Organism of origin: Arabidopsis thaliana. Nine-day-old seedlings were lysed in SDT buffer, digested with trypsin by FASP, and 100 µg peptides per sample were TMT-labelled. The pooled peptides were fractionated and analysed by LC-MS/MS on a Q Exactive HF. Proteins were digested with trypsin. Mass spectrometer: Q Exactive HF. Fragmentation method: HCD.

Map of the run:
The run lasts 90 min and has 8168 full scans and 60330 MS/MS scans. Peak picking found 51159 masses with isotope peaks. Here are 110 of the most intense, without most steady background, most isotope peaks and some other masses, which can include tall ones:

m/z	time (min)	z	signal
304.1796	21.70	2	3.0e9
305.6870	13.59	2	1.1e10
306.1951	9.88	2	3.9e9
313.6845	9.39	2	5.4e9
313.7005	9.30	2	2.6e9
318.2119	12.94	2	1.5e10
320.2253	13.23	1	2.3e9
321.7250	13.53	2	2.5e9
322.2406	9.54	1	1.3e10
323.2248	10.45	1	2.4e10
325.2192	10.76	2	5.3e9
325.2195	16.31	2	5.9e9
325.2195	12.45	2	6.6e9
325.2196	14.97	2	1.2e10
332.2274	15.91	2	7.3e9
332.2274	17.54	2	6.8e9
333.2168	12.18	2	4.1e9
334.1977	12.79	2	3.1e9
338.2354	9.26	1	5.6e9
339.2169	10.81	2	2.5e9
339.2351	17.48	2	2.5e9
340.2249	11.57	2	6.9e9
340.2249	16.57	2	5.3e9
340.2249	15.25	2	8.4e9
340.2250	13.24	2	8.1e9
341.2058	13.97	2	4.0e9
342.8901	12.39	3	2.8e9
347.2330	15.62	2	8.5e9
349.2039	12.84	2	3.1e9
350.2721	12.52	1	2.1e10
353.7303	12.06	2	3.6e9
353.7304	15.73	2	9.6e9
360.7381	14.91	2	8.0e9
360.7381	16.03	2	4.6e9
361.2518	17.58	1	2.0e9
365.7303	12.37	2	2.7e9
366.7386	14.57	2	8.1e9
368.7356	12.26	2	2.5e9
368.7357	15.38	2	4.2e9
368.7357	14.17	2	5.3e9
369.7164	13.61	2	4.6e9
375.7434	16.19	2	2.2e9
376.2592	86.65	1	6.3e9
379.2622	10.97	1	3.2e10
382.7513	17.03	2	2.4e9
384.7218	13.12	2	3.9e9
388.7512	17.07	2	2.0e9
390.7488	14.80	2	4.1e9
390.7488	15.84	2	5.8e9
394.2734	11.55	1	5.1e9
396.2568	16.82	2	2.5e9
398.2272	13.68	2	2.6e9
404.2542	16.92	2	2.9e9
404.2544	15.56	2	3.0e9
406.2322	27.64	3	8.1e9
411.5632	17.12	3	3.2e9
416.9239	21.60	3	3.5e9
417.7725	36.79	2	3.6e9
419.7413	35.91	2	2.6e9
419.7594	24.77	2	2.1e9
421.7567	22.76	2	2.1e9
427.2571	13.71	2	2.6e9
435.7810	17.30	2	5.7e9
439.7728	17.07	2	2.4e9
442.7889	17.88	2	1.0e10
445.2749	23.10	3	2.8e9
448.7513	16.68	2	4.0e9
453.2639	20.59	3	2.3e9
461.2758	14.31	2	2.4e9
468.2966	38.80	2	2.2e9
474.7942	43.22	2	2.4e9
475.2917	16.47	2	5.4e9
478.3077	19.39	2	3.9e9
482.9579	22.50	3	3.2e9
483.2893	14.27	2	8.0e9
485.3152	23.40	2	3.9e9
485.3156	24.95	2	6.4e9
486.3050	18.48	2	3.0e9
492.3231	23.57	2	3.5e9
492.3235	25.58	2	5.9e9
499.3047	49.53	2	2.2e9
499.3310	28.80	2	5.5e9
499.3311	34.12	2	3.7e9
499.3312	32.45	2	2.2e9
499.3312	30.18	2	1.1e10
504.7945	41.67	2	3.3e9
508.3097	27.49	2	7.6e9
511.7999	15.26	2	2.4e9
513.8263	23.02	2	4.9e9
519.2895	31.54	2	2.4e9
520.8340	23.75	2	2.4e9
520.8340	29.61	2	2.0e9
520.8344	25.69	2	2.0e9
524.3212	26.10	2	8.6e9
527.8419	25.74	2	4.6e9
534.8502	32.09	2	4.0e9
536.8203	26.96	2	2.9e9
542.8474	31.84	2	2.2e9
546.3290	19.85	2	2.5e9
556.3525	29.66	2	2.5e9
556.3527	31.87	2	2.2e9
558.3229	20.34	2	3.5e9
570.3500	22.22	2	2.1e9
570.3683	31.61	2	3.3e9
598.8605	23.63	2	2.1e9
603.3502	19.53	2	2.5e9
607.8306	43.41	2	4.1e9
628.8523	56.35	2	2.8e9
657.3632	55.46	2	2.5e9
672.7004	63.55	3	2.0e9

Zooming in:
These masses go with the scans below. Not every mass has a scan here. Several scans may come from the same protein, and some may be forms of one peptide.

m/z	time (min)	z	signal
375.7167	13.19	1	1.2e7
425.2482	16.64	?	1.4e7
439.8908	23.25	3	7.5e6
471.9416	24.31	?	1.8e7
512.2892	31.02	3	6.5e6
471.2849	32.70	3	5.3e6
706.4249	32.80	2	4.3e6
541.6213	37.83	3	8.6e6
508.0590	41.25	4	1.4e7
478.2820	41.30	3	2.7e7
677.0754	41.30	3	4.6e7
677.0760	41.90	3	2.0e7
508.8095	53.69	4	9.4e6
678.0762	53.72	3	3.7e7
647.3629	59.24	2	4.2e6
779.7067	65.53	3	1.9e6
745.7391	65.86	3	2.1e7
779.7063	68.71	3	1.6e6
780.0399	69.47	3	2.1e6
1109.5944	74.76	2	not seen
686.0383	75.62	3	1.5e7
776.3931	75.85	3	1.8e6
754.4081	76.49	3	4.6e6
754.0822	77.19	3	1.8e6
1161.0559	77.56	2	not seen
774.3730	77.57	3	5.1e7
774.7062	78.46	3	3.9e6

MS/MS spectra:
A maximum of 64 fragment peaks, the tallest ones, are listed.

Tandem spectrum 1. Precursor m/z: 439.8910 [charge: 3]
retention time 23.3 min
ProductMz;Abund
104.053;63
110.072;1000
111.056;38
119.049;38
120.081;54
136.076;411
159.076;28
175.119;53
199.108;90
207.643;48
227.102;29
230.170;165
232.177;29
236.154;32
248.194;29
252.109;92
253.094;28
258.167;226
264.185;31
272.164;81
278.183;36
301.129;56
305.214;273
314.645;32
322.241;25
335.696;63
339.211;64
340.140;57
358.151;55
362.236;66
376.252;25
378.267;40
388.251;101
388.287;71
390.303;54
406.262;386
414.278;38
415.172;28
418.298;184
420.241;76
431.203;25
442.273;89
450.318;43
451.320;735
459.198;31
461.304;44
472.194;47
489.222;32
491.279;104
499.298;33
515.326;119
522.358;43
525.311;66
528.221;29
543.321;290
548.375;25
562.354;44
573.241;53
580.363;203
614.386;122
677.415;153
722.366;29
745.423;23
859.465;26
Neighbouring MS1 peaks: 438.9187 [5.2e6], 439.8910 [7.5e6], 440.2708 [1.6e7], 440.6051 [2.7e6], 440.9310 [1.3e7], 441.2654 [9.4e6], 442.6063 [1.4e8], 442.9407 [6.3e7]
Top candidate: TGYHNMYK[+304.2071] [near certain]
Ions assigned:
  451.320 y1
  614.386 y2
  745.423 y3
  859.465 y4
  159.076 b2
  459.198 b4
  573.241 b5
  431.203 a4
  358.151 int. GYH
  415.172 int. YHN
  472.194 int. GYHN
  104.053 M immonium
  110.072 H immonium
  136.076 Y immonium
  305.214 whole tag

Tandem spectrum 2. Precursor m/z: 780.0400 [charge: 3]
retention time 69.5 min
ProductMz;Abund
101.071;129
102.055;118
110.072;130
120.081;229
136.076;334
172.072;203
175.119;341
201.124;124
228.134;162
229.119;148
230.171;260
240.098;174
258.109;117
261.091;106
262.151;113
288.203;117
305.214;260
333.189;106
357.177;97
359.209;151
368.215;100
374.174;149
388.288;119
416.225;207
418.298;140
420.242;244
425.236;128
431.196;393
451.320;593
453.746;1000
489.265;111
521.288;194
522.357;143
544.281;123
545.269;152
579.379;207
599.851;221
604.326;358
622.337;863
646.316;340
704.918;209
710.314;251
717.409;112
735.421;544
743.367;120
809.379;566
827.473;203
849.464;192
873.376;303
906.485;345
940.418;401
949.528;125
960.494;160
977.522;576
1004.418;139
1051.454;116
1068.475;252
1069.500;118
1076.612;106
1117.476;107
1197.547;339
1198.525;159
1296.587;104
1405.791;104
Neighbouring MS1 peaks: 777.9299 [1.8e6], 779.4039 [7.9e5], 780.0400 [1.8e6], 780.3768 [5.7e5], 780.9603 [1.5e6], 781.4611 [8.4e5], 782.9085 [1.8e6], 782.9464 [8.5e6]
Top candidate: [+304.2071]-DTTLNGAVEQMYTEM[+15.9949]ASR with an M+1 precursor [near certain]
Ions assigned:
  175.119 y1
  262.151 y2
  333.189 y3
  710.314 y6
  873.376 y7
  1004.418 y8
  420.242 b1
  521.288 b2
  622.337 b3
  735.421 b4
  849.464 b5
  906.485 b6
  977.522 b7
  416.225 y4-CH4SO
  545.269 y5-CH4SO
  646.316 y6-CH4SO
  809.379 y7-CH4SO
  940.418 y8-CH4SO
  1068.475 y9-CH4SO
  1296.587 y11-CH4SO
  604.326 b3-H2O
  717.409 b4-H2O
  960.494 b7-NH3
  949.528 a7
  228.134 int. GAV
  357.177 int. VEQ
  101.071 Q immonium
  102.055 E immonium
  136.076 Y immonium
  305.214 whole tag

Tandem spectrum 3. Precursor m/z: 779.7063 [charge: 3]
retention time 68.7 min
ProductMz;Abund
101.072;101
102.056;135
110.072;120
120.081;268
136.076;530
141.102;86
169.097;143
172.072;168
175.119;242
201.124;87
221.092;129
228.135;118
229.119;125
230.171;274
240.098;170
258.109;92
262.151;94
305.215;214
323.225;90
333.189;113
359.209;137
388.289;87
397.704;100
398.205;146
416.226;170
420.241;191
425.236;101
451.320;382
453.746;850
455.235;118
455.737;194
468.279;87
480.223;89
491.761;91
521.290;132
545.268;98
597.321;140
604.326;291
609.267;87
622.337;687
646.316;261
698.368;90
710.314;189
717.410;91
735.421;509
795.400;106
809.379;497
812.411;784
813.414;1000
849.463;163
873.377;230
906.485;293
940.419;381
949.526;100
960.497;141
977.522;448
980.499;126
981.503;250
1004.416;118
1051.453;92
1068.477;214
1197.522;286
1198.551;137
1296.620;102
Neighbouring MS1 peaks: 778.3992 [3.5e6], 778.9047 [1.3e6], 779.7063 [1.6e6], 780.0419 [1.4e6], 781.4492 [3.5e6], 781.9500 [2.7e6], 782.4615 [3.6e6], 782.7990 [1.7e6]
Top candidate: [+304.2071]-DTTLNGAVEQMYTEM[+15.9949]ASR [near certain]
Ions assigned:
  175.119 y1
  262.151 y2
  333.189 y3
  480.223 y4
  609.267 y5
  710.314 y6
  873.377 y7
  1004.416 y8
  420.241 b1
  521.290 b2
  622.337 b3
  735.421 b4
  849.463 b5
  906.485 b6
  977.522 b7
  416.226 y4-CH4SO
  545.268 y5-CH4SO
  646.316 y6-CH4SO
  809.379 y7-CH4SO
  940.419 y8-CH4SO
  1068.477 y9-CH4SO
  1197.522 y10-CH4SO
  604.326 b3-H2O
  717.410 b4-H2O
  960.497 b7-NH3
  949.526 a7
  228.135 int. GAV
  101.072 Q immonium
  102.056 E immonium
  136.076 Y immonium
  305.215 whole tag

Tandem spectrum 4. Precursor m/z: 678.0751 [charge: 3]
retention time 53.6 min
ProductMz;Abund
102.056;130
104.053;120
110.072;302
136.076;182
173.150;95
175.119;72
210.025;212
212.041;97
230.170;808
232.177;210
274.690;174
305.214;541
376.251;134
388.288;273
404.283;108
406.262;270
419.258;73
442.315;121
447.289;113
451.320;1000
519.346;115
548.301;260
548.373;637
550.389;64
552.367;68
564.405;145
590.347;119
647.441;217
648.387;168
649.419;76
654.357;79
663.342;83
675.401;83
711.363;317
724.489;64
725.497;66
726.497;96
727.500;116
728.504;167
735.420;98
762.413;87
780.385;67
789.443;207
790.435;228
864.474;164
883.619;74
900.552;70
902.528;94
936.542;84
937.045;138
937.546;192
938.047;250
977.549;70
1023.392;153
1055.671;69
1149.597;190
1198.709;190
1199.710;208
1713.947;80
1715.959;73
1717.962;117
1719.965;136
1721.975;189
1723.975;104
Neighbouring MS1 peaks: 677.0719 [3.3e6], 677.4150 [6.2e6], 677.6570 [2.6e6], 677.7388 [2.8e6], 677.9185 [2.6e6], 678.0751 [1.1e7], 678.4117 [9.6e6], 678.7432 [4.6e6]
Top candidate: [+304.2071]-TLESELGDK[+304.2071]K[+304.2071] [near certain]
Ions assigned:
  451.320 y1
  883.619 y2
  442.315 y2++
  1055.671 y4
  406.262 b1
  519.346 b2
  648.387 b3
  735.420 b4
  977.549 b6
  1149.597 b8
  102.056 E immonium
  305.214 whole tag

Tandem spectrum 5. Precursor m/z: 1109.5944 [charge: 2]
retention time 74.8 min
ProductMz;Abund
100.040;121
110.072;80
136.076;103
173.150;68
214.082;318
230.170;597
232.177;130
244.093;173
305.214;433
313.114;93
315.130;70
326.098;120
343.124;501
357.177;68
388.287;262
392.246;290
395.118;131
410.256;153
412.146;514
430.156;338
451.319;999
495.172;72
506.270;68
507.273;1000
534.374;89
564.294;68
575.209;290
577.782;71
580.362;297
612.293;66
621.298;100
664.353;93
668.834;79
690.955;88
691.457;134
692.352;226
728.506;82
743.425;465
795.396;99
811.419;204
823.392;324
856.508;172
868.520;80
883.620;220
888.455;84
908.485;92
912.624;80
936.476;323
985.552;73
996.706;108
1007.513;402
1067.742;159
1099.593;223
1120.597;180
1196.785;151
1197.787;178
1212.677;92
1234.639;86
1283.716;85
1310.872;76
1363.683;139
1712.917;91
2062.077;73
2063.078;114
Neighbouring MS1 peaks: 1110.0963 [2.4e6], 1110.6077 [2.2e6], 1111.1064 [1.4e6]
Top candidate: [+304.2071]-SNGQMLAINEIYEK[+304.2071] [very likely]
Ions assigned:
  451.319 y1
  580.362 y2
  743.425 y3
  856.508 y4
  985.552 y5
  1099.593 y6
  1212.677 y7
  1283.716 y8
  1712.917 y12
  392.246 b1
  357.177 int. INE
  136.076 Y immonium
  305.214 whole tag

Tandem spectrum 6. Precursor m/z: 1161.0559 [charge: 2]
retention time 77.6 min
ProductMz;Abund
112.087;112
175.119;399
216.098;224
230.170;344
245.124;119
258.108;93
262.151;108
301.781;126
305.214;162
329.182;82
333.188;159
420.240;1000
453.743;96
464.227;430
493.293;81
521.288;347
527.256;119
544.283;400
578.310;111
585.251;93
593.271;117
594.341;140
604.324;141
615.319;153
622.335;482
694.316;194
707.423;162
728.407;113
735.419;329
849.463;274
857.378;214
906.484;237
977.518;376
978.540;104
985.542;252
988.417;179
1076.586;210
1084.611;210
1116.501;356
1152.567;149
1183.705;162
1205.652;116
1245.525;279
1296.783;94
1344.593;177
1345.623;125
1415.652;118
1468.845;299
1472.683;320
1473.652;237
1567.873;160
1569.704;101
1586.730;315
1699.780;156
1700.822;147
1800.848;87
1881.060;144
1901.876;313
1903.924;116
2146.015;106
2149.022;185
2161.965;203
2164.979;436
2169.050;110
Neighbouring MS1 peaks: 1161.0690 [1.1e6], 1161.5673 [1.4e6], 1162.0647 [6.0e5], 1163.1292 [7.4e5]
Compared with scan 3, the neutral mass is about 16.00 Da lighter. Recurring here: that scan's b3, b4, b5, b6, b7, y1, y2 and y3. Moved by the same mass: that scan's y4 to 464.227, y5 to 593.271, y6 to 694.316, y7 to 857.378, y8 to 988.417.
Top candidate: [+304.2071]-DTTLNGAVEQMYTEMASR [near certain]
Ions assigned:
  175.119 y1
  262.151 y2
  333.188 y3
  464.227 y4
  593.271 y5
  694.316 y6
  857.378 y7
  988.417 y8
  1245.525 y10
  1344.593 y11
  1699.780 y15
  1901.876 y17
  420.240 b1
  521.288 b2
  622.335 b3
  735.419 b4
  849.463 b5
  906.484 b6
  977.518 b7
  1076.586 b8
  245.124 y2-NH3
  604.324 b3-H2O
  493.293 a2
  594.341 a3
  707.423 a4
  258.108 int. EQ
  329.182 int. TLN
  112.087 R-NH3 immonium
  305.214 whole tag

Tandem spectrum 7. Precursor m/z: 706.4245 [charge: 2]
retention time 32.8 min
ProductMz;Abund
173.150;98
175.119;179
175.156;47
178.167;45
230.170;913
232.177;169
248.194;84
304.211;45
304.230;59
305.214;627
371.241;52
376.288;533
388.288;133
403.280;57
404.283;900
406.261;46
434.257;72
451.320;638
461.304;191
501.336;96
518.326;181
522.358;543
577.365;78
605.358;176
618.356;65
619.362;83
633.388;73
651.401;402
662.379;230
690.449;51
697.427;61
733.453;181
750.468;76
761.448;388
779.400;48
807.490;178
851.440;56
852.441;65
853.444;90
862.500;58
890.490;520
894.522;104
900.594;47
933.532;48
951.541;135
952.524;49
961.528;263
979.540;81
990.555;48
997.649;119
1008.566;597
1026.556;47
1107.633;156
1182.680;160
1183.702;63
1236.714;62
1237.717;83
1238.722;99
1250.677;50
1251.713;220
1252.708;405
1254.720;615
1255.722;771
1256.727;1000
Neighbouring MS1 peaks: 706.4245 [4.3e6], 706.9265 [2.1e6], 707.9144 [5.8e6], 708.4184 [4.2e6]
Top candidate: [+304.2071]-VGGSGVEAK[+304.2071] [near certain]
Ions assigned:
  451.320 y1
  522.358 y2
  651.401 y3
  750.468 y4
  807.490 y5
  894.522 y6
  951.541 y7
  1008.566 y8
  404.283 b1
  461.304 b2
  518.326 b3
  605.358 b4
  662.379 b5
  761.448 b6
  890.490 b7
  961.528 b8
  633.388 y3-H2O
  933.532 y7-H2O
  990.555 y8-H2O
  376.288 a1
  577.365 a4
  733.453 a6
  862.500 a7
  305.214 whole tag

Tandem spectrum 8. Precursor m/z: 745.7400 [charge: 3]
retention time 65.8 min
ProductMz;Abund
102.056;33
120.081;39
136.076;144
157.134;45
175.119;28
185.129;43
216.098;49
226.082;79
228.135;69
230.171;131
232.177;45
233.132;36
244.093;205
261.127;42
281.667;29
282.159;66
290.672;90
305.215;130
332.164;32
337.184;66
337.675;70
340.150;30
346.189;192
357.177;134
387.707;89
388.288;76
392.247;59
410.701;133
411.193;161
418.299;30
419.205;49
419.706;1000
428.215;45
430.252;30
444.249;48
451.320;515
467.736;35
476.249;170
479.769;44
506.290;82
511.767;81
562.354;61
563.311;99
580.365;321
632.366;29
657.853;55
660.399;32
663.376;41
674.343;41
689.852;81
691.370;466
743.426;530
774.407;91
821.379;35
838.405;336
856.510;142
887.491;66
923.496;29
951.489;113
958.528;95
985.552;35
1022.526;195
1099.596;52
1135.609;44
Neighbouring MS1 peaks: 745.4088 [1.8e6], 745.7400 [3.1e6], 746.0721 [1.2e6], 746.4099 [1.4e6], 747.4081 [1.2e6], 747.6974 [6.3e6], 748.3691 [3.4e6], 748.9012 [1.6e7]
Top candidate: [+304.2071]-SNGQM[+15.9949]LAINEIYEK[+304.2071] with an M+1 precursor [near certain]
Ions assigned:
  451.320 y1
  580.365 y2
  743.426 y3
  856.510 y4
  985.552 y5
  1099.596 y6
  392.247 b1
  506.290 b2
  563.311 b3
  691.370 b4
  838.405 b5
  951.489 b6
  1022.526 b7
  1135.609 b8
  562.354 y2-H2O
  674.343 b4-NH3
  774.407 b5-CH4SO
  821.379 b5-NH3
  887.491 b6-CH4SO
  958.528 b7-CH4SO
  663.376 a4
  923.496 a6
  157.134 int. LA-CO
  185.129 int. LA
  216.098 int. NE-CO
  226.082 int. NE-H2O
  228.135 int. IN
  233.132 int. M[+15.9949]L-CO
  244.093 int. NE
  261.127 int. M[+15.9949]L
  332.164 int. M[+15.9949]LA
  357.177 int. INE
  428.215 int. AINE
  102.056 E immonium
  136.076 Y immonium
  305.215 whole tag

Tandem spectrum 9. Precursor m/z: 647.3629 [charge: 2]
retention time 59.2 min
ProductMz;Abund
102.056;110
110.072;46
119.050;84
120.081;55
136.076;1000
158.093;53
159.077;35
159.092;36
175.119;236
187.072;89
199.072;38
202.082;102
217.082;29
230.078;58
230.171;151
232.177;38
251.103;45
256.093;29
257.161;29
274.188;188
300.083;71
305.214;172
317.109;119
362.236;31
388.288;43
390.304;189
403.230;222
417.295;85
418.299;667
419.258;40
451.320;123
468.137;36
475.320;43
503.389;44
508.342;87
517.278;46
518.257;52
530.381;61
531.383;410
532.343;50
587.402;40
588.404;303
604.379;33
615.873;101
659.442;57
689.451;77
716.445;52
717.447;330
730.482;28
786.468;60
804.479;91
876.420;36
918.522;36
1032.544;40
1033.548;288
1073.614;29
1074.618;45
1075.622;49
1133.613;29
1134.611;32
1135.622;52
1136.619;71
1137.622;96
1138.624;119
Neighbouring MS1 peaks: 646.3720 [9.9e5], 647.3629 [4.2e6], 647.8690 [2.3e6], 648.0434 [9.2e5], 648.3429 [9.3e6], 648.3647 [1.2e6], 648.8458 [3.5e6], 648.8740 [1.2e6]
Top candidate: [+304.2071]-LWATN[+0.9840]EVR [near certain]
Ions assigned:
  175.119 y1
  274.188 y2
  403.230 y3
  518.257 y4
  876.420 y7
  418.299 b1
  604.379 b2
  158.093 y1-NH3
  257.161 y2-NH3
  390.304 a1
  102.056 E immonium
  159.092 W immonium
  305.214 whole tag

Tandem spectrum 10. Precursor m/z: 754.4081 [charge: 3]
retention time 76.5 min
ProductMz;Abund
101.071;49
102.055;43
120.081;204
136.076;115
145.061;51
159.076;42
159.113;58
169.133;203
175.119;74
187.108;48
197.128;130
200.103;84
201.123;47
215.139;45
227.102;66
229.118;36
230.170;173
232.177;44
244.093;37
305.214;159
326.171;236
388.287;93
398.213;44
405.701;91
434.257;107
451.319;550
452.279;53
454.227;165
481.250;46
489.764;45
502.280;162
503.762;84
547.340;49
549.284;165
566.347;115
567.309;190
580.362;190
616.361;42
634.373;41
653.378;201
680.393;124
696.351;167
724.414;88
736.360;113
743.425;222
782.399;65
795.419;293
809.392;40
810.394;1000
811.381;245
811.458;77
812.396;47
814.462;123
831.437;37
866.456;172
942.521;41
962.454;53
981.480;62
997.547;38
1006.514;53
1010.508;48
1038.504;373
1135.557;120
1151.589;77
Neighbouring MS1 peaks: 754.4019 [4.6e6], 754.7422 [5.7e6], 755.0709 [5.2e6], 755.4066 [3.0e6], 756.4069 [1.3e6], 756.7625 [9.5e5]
Top candidate: [+304.2071]-FDIDAN[+0.9840]GILSVSASDK[+304.2071] [near certain]
Ions assigned:
  451.319 y1
  566.347 y2
  653.378 y3
  724.414 y4
  997.547 y7
  452.279 b1
  567.309 b2
  680.393 b3
  795.419 b4
  866.456 b5
  981.480 b6
  1038.504 b7
  1151.589 b8
  1010.508 a7
  244.093 int. AN[+0.9840]G
  120.081 F immonium
  305.214 whole tag

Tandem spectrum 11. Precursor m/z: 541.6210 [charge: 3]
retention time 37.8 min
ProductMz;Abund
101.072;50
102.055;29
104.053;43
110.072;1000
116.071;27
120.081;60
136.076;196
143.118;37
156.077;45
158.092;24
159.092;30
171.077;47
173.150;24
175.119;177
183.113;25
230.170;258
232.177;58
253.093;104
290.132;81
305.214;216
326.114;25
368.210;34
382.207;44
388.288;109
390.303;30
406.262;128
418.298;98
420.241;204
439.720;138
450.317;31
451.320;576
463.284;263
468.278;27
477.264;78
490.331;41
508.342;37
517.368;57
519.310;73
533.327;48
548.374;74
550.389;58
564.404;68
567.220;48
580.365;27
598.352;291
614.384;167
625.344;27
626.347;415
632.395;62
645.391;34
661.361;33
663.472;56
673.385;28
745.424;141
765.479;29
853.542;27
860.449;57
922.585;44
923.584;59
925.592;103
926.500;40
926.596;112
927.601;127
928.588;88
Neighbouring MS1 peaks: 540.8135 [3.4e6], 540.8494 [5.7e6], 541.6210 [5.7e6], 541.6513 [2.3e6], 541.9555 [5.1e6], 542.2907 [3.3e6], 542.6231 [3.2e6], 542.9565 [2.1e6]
Relative to scan 1, this peptide measures about 305.19 Da heavier. The peaks in common include scan 1's y1, y2 and y3.
Top candidate: [+304.2071]-TGYHN[+0.9840]MYK[+304.2071] [near certain]
Ions assigned:
  451.320 y1
  614.384 y2
  745.424 y3
  860.449 y4
  406.262 b1
  463.284 b2
  626.347 b3
  382.207 b4++
  439.720 b5++
  598.352 a3
  253.093 int. HN[+0.9840]
  104.053 M immonium
  110.072 H immonium
  136.076 Y immonium
  305.214 whole tag

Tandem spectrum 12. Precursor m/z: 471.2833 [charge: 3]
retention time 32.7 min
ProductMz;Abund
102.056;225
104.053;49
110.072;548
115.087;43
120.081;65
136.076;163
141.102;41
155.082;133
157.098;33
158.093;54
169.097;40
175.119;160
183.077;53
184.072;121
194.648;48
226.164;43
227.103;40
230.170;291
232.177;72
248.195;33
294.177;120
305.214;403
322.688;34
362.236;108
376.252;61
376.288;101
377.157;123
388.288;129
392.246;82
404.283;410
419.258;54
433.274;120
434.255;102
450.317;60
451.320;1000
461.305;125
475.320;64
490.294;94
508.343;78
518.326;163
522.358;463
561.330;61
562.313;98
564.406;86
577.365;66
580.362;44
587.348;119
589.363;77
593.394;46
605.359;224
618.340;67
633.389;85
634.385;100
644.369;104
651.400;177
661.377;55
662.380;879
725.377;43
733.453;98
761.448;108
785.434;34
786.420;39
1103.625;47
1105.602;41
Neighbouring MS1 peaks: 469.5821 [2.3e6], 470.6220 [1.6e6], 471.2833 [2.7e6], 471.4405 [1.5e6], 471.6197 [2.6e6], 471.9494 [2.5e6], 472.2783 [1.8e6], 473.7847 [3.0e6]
Same neutral mass as scan 7, at another charge and at about the same time. The peaks in common include scan 7's b2, b3, b4, b5, b6, y1, y2 and y3.
Top candidate: [+304.2071]-VGGSGVEAK[+304.2071] [near certain]
Ions assigned:
  451.320 y1
  226.164 y1++
  522.358 y2
  651.400 y3
  404.283 b1
  461.305 b2
  518.326 b3
  605.359 b4
  662.380 b5
  761.448 b6
  633.389 y3-H2O
  587.348 b4-H2O
  644.369 b5-H2O
  376.288 a1
  577.365 a4
  634.385 a5
  733.453 a6
  157.098 int. GV
  102.056 E immonium
  305.214 whole tag

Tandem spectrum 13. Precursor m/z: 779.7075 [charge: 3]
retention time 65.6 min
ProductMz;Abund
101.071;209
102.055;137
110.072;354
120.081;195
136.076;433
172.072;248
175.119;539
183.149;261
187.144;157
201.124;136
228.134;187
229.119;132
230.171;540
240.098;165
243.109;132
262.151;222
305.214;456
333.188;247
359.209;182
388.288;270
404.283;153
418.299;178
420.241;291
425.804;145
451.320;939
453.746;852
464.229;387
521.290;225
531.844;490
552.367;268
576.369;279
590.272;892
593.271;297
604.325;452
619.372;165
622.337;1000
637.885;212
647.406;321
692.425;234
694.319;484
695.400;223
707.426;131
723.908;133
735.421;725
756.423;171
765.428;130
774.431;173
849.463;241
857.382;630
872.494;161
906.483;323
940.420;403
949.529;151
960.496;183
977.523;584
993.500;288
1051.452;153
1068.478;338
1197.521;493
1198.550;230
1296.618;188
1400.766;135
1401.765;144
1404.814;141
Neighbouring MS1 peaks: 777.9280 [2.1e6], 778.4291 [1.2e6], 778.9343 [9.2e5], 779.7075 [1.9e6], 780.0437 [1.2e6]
The same precursor as scan 3, but 3 min earlier. A modification may sit on another residue here, which would move the fragments between the two sites. Shared peaks include that scan's b3, b4, b5, b6, b7, y1, y2 and y3.
Top candidate: [+304.2071]-DTTLNGAVEQM[+15.9949]YTEMASR [near certain]
Ions assigned:
  175.119 y1
  262.151 y2
  333.188 y3
  464.229 y4
  593.271 y5
  694.319 y6
  857.382 y7
  420.241 b1
  521.290 b2
  622.337 b3
  735.421 b4
  849.463 b5
  906.483 b6
  977.523 b7
  940.420 y8-CH4SO
  1068.478 y9-CH4SO
  1197.521 y10-CH4SO
  604.325 b3-H2O
  960.496 b7-NH3
  707.426 a4
  949.529 a7
  228.134 int. GAV
  243.109 int. NGA
  101.071 Q immonium
  102.055 E immonium
  136.076 Y immonium
  305.214 whole tag

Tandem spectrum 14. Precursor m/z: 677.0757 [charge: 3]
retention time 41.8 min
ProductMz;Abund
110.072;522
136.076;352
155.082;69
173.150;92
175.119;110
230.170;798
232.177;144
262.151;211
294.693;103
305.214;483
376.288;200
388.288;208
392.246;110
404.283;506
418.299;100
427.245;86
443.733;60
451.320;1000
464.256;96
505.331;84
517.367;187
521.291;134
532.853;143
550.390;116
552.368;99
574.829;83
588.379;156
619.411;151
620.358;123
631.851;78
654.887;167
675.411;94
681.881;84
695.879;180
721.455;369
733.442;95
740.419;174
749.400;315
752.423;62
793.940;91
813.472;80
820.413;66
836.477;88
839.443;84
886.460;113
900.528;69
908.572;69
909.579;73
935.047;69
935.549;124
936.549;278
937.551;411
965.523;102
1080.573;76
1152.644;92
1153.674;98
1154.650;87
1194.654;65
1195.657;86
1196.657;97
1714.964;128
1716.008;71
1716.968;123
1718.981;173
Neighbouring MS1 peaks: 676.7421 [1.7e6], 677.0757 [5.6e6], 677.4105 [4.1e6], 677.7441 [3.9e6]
Top candidate: [+304.2071]-VIK[+304.2071]DEN[+0.9840]GNVK[+304.2071] [near certain]
Ions assigned:
  451.320 y1
  550.390 y2
  721.455 y4
  836.477 y5
  965.523 y6
  813.472 y9++
  404.283 b1
  517.367 b2
  532.853 b4++
  654.887 b6++
  740.419 b8++
  376.288 a1
  305.214 whole tag

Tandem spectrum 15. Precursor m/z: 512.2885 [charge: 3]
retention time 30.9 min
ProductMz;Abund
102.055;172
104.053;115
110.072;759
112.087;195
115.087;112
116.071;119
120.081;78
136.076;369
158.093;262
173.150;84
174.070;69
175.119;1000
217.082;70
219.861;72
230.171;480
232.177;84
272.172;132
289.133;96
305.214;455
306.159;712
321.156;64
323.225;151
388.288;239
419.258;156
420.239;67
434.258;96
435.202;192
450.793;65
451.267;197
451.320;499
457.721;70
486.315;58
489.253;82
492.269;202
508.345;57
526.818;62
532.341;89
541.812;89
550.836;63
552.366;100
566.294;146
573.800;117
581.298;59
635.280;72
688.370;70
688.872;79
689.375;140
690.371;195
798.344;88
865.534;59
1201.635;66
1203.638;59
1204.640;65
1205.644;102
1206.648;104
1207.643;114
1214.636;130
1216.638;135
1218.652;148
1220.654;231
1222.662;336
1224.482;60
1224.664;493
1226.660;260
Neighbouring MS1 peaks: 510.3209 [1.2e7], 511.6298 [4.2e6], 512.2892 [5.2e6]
Top candidate: [+304.2071]-K[+304.2071]YAEEMR [near certain]
Ions assigned:
  175.119 y1
  306.159 y2
  435.202 y3
  635.280 y5
  798.344 y6
  450.793 b2++
  486.315 b3++
  550.836 b4++
  158.093 y1-NH3
  289.133 y2-NH3
  102.055 E immonium
  104.053 M immonium
  112.087 R-NH3 immonium
  136.076 Y immonium
  305.214 whole tag

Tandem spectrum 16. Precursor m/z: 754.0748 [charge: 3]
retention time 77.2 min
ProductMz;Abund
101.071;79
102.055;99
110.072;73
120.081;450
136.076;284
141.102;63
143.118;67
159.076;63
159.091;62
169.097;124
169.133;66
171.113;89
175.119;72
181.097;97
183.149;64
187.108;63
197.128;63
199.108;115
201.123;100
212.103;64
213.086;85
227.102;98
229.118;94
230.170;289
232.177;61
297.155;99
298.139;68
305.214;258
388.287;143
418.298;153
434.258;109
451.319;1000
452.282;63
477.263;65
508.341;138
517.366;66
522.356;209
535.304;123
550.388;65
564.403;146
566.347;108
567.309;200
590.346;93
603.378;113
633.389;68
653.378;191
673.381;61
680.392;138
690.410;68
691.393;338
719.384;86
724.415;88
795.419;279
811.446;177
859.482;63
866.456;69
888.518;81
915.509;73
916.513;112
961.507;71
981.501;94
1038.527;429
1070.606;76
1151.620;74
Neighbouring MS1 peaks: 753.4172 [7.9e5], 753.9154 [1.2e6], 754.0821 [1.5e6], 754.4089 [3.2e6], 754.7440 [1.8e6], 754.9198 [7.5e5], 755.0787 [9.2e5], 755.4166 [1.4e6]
Relative to scan 10, this peptide measures about 1.00 Da lighter. Shared peaks include scan 10's b2, b3, b4, b5, y1, y2, y3 and y4.
Top candidate: [+304.2071]-FDIDANGILSVSASDK[+304.2071] [very likely]
Ions assigned:
  451.319 y1
  566.347 y2
  653.378 y3
  724.415 y4
  811.446 y5
  452.282 b1
  567.309 b2
  680.392 b3
  795.419 b4
  866.456 b5
  120.081 F immonium
  305.214 whole tag

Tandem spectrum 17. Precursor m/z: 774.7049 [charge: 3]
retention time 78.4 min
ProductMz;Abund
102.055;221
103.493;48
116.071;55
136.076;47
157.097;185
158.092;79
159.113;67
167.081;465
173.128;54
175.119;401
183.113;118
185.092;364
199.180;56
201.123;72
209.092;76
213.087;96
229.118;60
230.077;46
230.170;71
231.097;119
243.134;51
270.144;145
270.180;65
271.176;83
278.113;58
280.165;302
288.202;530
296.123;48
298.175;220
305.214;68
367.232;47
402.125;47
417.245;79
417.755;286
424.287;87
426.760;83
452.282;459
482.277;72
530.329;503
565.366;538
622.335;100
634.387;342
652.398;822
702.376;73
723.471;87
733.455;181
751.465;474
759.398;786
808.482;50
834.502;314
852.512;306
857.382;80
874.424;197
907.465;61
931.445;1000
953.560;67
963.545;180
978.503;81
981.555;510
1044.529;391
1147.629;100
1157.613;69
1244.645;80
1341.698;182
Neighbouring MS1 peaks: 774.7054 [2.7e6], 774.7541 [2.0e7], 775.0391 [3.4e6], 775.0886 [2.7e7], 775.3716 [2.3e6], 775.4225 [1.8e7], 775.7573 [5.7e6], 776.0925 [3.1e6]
Top candidate: [+304.2071]-DTTLN[+0.9840]GAVEQMYTEMASR [long shot]; [+304.2071]-WVNSQTSQAHC[+57.0215]PMC[+57.0215]RR [long shot]
The evidence is split between these peptides.
Ions assigned for the leading candidate:
  175.119 y1
  857.382 y7
  622.335 b3
  907.465 b6
  978.503 b7
  158.092 y1-NH3
  102.055 E immonium
  136.076 Y immonium
  305.214 whole tag

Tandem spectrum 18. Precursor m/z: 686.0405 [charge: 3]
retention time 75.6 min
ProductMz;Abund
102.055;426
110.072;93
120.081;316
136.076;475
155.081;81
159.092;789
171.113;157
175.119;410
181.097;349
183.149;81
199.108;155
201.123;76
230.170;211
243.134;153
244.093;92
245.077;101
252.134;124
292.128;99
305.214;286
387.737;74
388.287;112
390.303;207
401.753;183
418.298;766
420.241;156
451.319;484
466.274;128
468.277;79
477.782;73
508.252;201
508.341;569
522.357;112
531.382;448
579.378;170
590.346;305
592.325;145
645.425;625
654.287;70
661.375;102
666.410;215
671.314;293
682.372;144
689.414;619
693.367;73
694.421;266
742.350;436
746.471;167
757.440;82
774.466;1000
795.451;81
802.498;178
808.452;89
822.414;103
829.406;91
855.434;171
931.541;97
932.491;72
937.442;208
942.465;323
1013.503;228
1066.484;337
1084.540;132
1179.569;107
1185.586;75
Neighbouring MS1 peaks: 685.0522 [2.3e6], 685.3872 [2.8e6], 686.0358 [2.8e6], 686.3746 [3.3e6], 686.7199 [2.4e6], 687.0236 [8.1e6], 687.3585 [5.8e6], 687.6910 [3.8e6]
Top candidate: [+304.2071]-IINEPTAASLAYGFER [near certain]
Ions assigned:
  175.119 y1
  508.252 y4
  671.314 y5
  742.350 y6
  855.434 y7
  942.465 y8
  1013.503 y9
  1084.540 y10
  1185.586 y11
  418.298 b1
  531.382 b2
  645.425 b3
  774.466 b4
  654.287 y5-NH3
  757.440 b4-NH3
  390.303 a1
  746.471 a4
  171.113 int. PT-CO
  181.097 int. PT-H2O
  199.108 int. PT
  201.123 int. SL
  244.093 int. NE
  292.128 int. AYG
  102.055 E immonium
  120.081 F immonium
  136.076 Y immonium
  305.214 whole tag

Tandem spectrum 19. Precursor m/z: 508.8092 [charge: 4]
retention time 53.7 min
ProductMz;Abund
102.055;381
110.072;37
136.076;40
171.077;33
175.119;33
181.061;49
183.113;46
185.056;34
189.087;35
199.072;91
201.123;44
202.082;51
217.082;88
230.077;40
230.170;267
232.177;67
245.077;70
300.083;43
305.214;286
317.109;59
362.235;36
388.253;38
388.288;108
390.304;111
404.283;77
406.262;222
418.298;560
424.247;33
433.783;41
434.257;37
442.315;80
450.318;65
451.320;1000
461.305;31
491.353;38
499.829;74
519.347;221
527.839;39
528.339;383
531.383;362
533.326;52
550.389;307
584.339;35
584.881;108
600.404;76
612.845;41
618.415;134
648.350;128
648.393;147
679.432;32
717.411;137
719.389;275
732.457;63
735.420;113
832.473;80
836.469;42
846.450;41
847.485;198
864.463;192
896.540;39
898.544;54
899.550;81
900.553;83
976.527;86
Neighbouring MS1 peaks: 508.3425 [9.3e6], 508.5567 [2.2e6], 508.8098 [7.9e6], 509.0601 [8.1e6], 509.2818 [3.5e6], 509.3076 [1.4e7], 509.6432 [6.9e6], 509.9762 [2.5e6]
The same neutral mass as scan 4, in a different charge state and at about the same time. Shared peaks include that scan's b1, b2, b3, b4, y1 and y2++.
Top candidate: [+304.2071]-TLESELGDK[+304.2071]K[+304.2071] [near certain]
Ions assigned:
  451.320 y1
  442.315 y2++
  499.829 y3++
  528.339 y4++
  584.881 y5++
  406.262 b1
  519.347 b2
  648.393 b3
  735.420 b4
  864.463 b5
  717.411 b4-H2O
  846.450 b5-H2O
  491.353 a2
  836.469 a5
  102.055 E immonium
  305.214 whole tag

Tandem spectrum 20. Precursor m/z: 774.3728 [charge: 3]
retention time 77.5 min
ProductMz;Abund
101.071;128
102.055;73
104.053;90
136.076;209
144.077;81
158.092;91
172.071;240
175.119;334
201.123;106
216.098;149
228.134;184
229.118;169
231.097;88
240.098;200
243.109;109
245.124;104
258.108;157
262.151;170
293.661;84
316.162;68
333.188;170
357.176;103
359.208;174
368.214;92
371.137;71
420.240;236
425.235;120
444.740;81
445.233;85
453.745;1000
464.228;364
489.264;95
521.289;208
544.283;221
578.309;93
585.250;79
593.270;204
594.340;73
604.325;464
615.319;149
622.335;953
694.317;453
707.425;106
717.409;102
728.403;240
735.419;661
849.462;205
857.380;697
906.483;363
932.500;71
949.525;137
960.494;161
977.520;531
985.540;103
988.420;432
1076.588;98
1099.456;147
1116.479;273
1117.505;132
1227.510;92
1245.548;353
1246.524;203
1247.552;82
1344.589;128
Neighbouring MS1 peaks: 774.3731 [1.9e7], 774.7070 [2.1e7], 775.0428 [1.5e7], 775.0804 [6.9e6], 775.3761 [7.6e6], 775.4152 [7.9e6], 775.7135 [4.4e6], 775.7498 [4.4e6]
The same neutral mass as scan 6, in a different charge state and at about the same time. Recurring here: scan 6's y2, y3, y4, y5, y6, y7, y8 and y11.
Top candidate: [+304.2071]-DTTLNGAVEQMYTEMASR [near certain]
Ions assigned:
  175.119 y1
  262.151 y2
  333.188 y3
  464.228 y4
  593.270 y5
  694.317 y6
  857.380 y7
  988.420 y8
  1116.479 y9
  1344.589 y11
  420.240 b1
  521.289 b2
  622.335 b3
  735.419 b4
  849.462 b5
  906.483 b6
  977.520 b7
  1076.588 b8
  158.092 y1-NH3
  245.124 y2-NH3
  316.162 y3-NH3
  1099.456 y9-NH3
  1227.510 y10-H2O
  604.325 b3-H2O
  717.409 b4-H2O
  960.494 b7-NH3
  594.340 a3
  707.425 a4
  949.525 a7
  144.077 int. NG-CO
  172.071 int. NG
  201.123 int. VE-CO
  228.134 int. LN
  229.118 int. VE
  231.097 int. TE
  240.098 int. EQ-H2O
  243.109 int. NGA
  258.108 int. EQ
  357.176 int. VEQ
  101.071 Q immonium
  102.055 E immonium
  104.053 M immonium
  136.076 Y immonium

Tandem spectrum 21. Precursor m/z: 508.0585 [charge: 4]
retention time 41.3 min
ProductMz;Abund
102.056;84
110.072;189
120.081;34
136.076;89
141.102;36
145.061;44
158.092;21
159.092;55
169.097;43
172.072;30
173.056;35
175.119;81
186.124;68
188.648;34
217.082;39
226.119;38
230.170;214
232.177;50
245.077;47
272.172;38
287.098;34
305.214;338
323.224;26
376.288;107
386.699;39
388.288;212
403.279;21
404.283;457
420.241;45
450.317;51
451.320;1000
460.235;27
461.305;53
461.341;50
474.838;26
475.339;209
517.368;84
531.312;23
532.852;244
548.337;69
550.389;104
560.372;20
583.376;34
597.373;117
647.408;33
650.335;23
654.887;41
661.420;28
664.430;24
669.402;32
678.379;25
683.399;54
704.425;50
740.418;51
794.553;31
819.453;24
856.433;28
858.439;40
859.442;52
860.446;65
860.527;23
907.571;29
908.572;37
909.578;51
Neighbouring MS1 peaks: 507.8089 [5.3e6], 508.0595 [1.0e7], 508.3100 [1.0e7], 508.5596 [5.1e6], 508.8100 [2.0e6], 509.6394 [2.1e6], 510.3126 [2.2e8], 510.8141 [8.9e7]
The same neutral mass as scan 14, in a different charge state. Shared peaks include scan 14's b1, b2, b4++, b6++, b8++, y1 and y2.
Top candidate: [+304.2071]-VIK[+304.2071]DEN[+0.9840]GNVK[+304.2071] [near certain]
Ions assigned:
  451.320 y1
  550.389 y2
  664.430 y3
  404.283 b1
  517.368 b2
  475.339 b3++
  532.852 b4++
  597.373 b5++
  654.887 b6++
  683.399 b7++
  740.418 b8++
  647.408 y3-NH3
  704.425 y4-NH3
  819.453 y5-NH3
  376.288 a1
  145.061 int. N[+0.9840]G-CO
  172.072 int. GN
  173.056 int. N[+0.9840]G
  217.082 int. DE-CO
  245.077 int. DE
  287.098 int. N[+0.9840]GN
  548.337 int. K[+304.2071]D
  661.420 int. IK[+304.2071]D
  102.056 E immonium
  305.214 whole tag

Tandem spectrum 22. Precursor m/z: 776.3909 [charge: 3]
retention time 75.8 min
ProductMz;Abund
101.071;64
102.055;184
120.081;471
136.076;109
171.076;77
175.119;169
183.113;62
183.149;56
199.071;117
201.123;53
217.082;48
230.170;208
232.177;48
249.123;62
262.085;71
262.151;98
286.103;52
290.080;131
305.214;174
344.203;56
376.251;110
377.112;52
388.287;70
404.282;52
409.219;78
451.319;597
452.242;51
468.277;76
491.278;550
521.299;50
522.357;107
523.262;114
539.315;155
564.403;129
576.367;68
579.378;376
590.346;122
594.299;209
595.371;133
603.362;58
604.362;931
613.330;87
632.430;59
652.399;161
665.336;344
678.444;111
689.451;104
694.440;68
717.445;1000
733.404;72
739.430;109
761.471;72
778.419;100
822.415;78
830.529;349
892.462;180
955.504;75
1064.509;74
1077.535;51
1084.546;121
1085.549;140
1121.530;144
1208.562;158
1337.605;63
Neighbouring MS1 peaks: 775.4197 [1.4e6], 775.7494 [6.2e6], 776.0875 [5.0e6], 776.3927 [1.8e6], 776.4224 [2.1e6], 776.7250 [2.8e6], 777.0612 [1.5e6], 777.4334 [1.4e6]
Top candidate: [+304.2071]-ADLLLC[+57.0215]ESGGDNLAANFSR [near certain]
Ions assigned:
  175.119 y1
  262.151 y2
  409.219 y3
  523.262 y4
  594.299 y5
  665.336 y6
  778.419 y7
  892.462 y8
  1064.509 y10
  1121.530 y11
  1208.562 y12
  1337.605 y13
  376.251 b1
  491.278 b2
  604.362 b3
  717.445 b4
  830.529 b5
  576.367 a3
  689.451 a4
  199.071 int. ES-H2O
  217.082 int. ES
  262.085 int. C[+57.0215]E-CO
  290.080 int. C[+57.0215]E
  377.112 int. C[+57.0215]ES
  102.055 E immonium
  120.081 F immonium
  305.214 whole tag

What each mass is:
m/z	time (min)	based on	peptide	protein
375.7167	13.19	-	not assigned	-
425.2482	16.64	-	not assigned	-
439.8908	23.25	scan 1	TGYHNMYK[+304.2071]	Urease accessory protein G (A0A7G2EHD2) (or a close relative)
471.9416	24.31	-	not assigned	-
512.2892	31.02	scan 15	[+304.2071]-K[+304.2071]YAEEMR	AB hydrolase-1 domain-containing protein (A0A178UU19)
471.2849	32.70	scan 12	[+304.2071]-VGGSGVEAK[+304.2071]	AB hydrolase-1 domain-containing protein (A0A178UU19)
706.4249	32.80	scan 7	[+304.2071]-VGGSGVEAK[+304.2071]	AB hydrolase-1 domain-containing protein (A0A178UU19)
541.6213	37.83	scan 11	[+304.2071]-TGYHN[+0.9840]MYK[+304.2071]	Urease accessory protein G (A0A7G2EHD2) (or a close relative)
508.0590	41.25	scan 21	[+304.2071]-VIK[+304.2071]DEN[+0.9840]GNVK[+304.2071]	HSP70-7
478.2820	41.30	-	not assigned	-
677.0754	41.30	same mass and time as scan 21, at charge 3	[+304.2071]-VIK[+304.2071]DEN[+0.9840]GNVK[+304.2071]	HSP70-7
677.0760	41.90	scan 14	[+304.2071]-VIK[+304.2071]DEN[+0.9840]GNVK[+304.2071]	HSP70-7
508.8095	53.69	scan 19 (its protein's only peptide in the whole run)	[+304.2071]-TLESELGDK[+304.2071]K[+304.2071]	GSTU24 (rests on one peptide)
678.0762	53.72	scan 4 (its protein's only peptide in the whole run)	[+304.2071]-TLESELGDK[+304.2071]K[+304.2071]	GSTU24 (rests on one peptide)
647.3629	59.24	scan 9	[+304.2071]-LWATN[+0.9840]EVR	Urease accessory protein G (A0A7G2EHD2)
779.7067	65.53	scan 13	[+304.2071]-DTTLNGAVEQM[+15.9949]YTEMASR	Urease accessory protein G (A0A7G2EHD2) (or a close relative)
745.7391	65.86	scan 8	[+304.2071]-SNGQM[+15.9949]LAINEIYEK[+304.2071] with an M+1 precursor	Urease accessory protein G (A0A7G2EHD2)
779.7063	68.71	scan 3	[+304.2071]-DTTLNGAVEQMYTEM[+15.9949]ASR	Urease accessory protein G (A0A7G2EHD2) (or a close relative)
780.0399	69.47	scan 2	[+304.2071]-DTTLNGAVEQMYTEM[+15.9949]ASR with an M+1 precursor	Urease accessory protein G (A0A7G2EHD2) (or a close relative)
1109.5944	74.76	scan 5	[+304.2071]-SNGQMLAINEIYEK[+304.2071]	Urease accessory protein G (A0A7G2EHD2)
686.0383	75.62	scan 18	[+304.2071]-IINEPTAASLAYGFER	HSP70-7
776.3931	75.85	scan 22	[+304.2071]-ADLLLC[+57.0215]ESGGDNLAANFSR	Urease accessory protein G (A0A7G2EHD2)
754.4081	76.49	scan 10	[+304.2071]-FDIDAN[+0.9840]GILSVSASDK[+304.2071]	HSP70-7
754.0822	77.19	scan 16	[+304.2071]-FDIDANGILSVSASDK[+304.2071]	HSP70-7
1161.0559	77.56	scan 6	[+304.2071]-DTTLNGAVEQMYTEMASR	Urease accessory protein G (A0A7G2EHD2) (or a close relative)
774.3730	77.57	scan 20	[+304.2071]-DTTLNGAVEQMYTEMASR	Urease accessory protein G (A0A7G2EHD2) (or a close relative)
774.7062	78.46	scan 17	[+304.2071]-DTTLN[+0.9840]GAVEQMYTEMASR (only a guess)	Urease accessory protein G (A0A7G2EHD2) (or a close relative), if the peptide is right

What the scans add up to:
- Scans 1, 2, 3, 5, 6, 8, 9, 11, 13, 20 and 22: 5 peptides of Urease accessory protein G (AT9943_LOCUS8474, A0A7G2EHD2). These scans cover residues 31-38, 56-69, 87-94, 98-115 and 323-341 of its 435 residues. 2 of the peptides could also come from a close relative. Scan 17 may belong here too.
- Scans 7, 12 and 15: 2 peptides of AB hydrolase-1 domain-containing protein (AXX17_At4g14470, A0A178UU19). These scans cover residues 94-102 and 341-347 of its 418 residues.
- Scans 10, 14, 16, 18 and 21: 3 peptides of Heat shock 70 kDa protein 7, chloroplastic (HSP70-7, Q9LTX9). These scans cover residues 167-176, 244-259 and 547-562 of its 718 residues.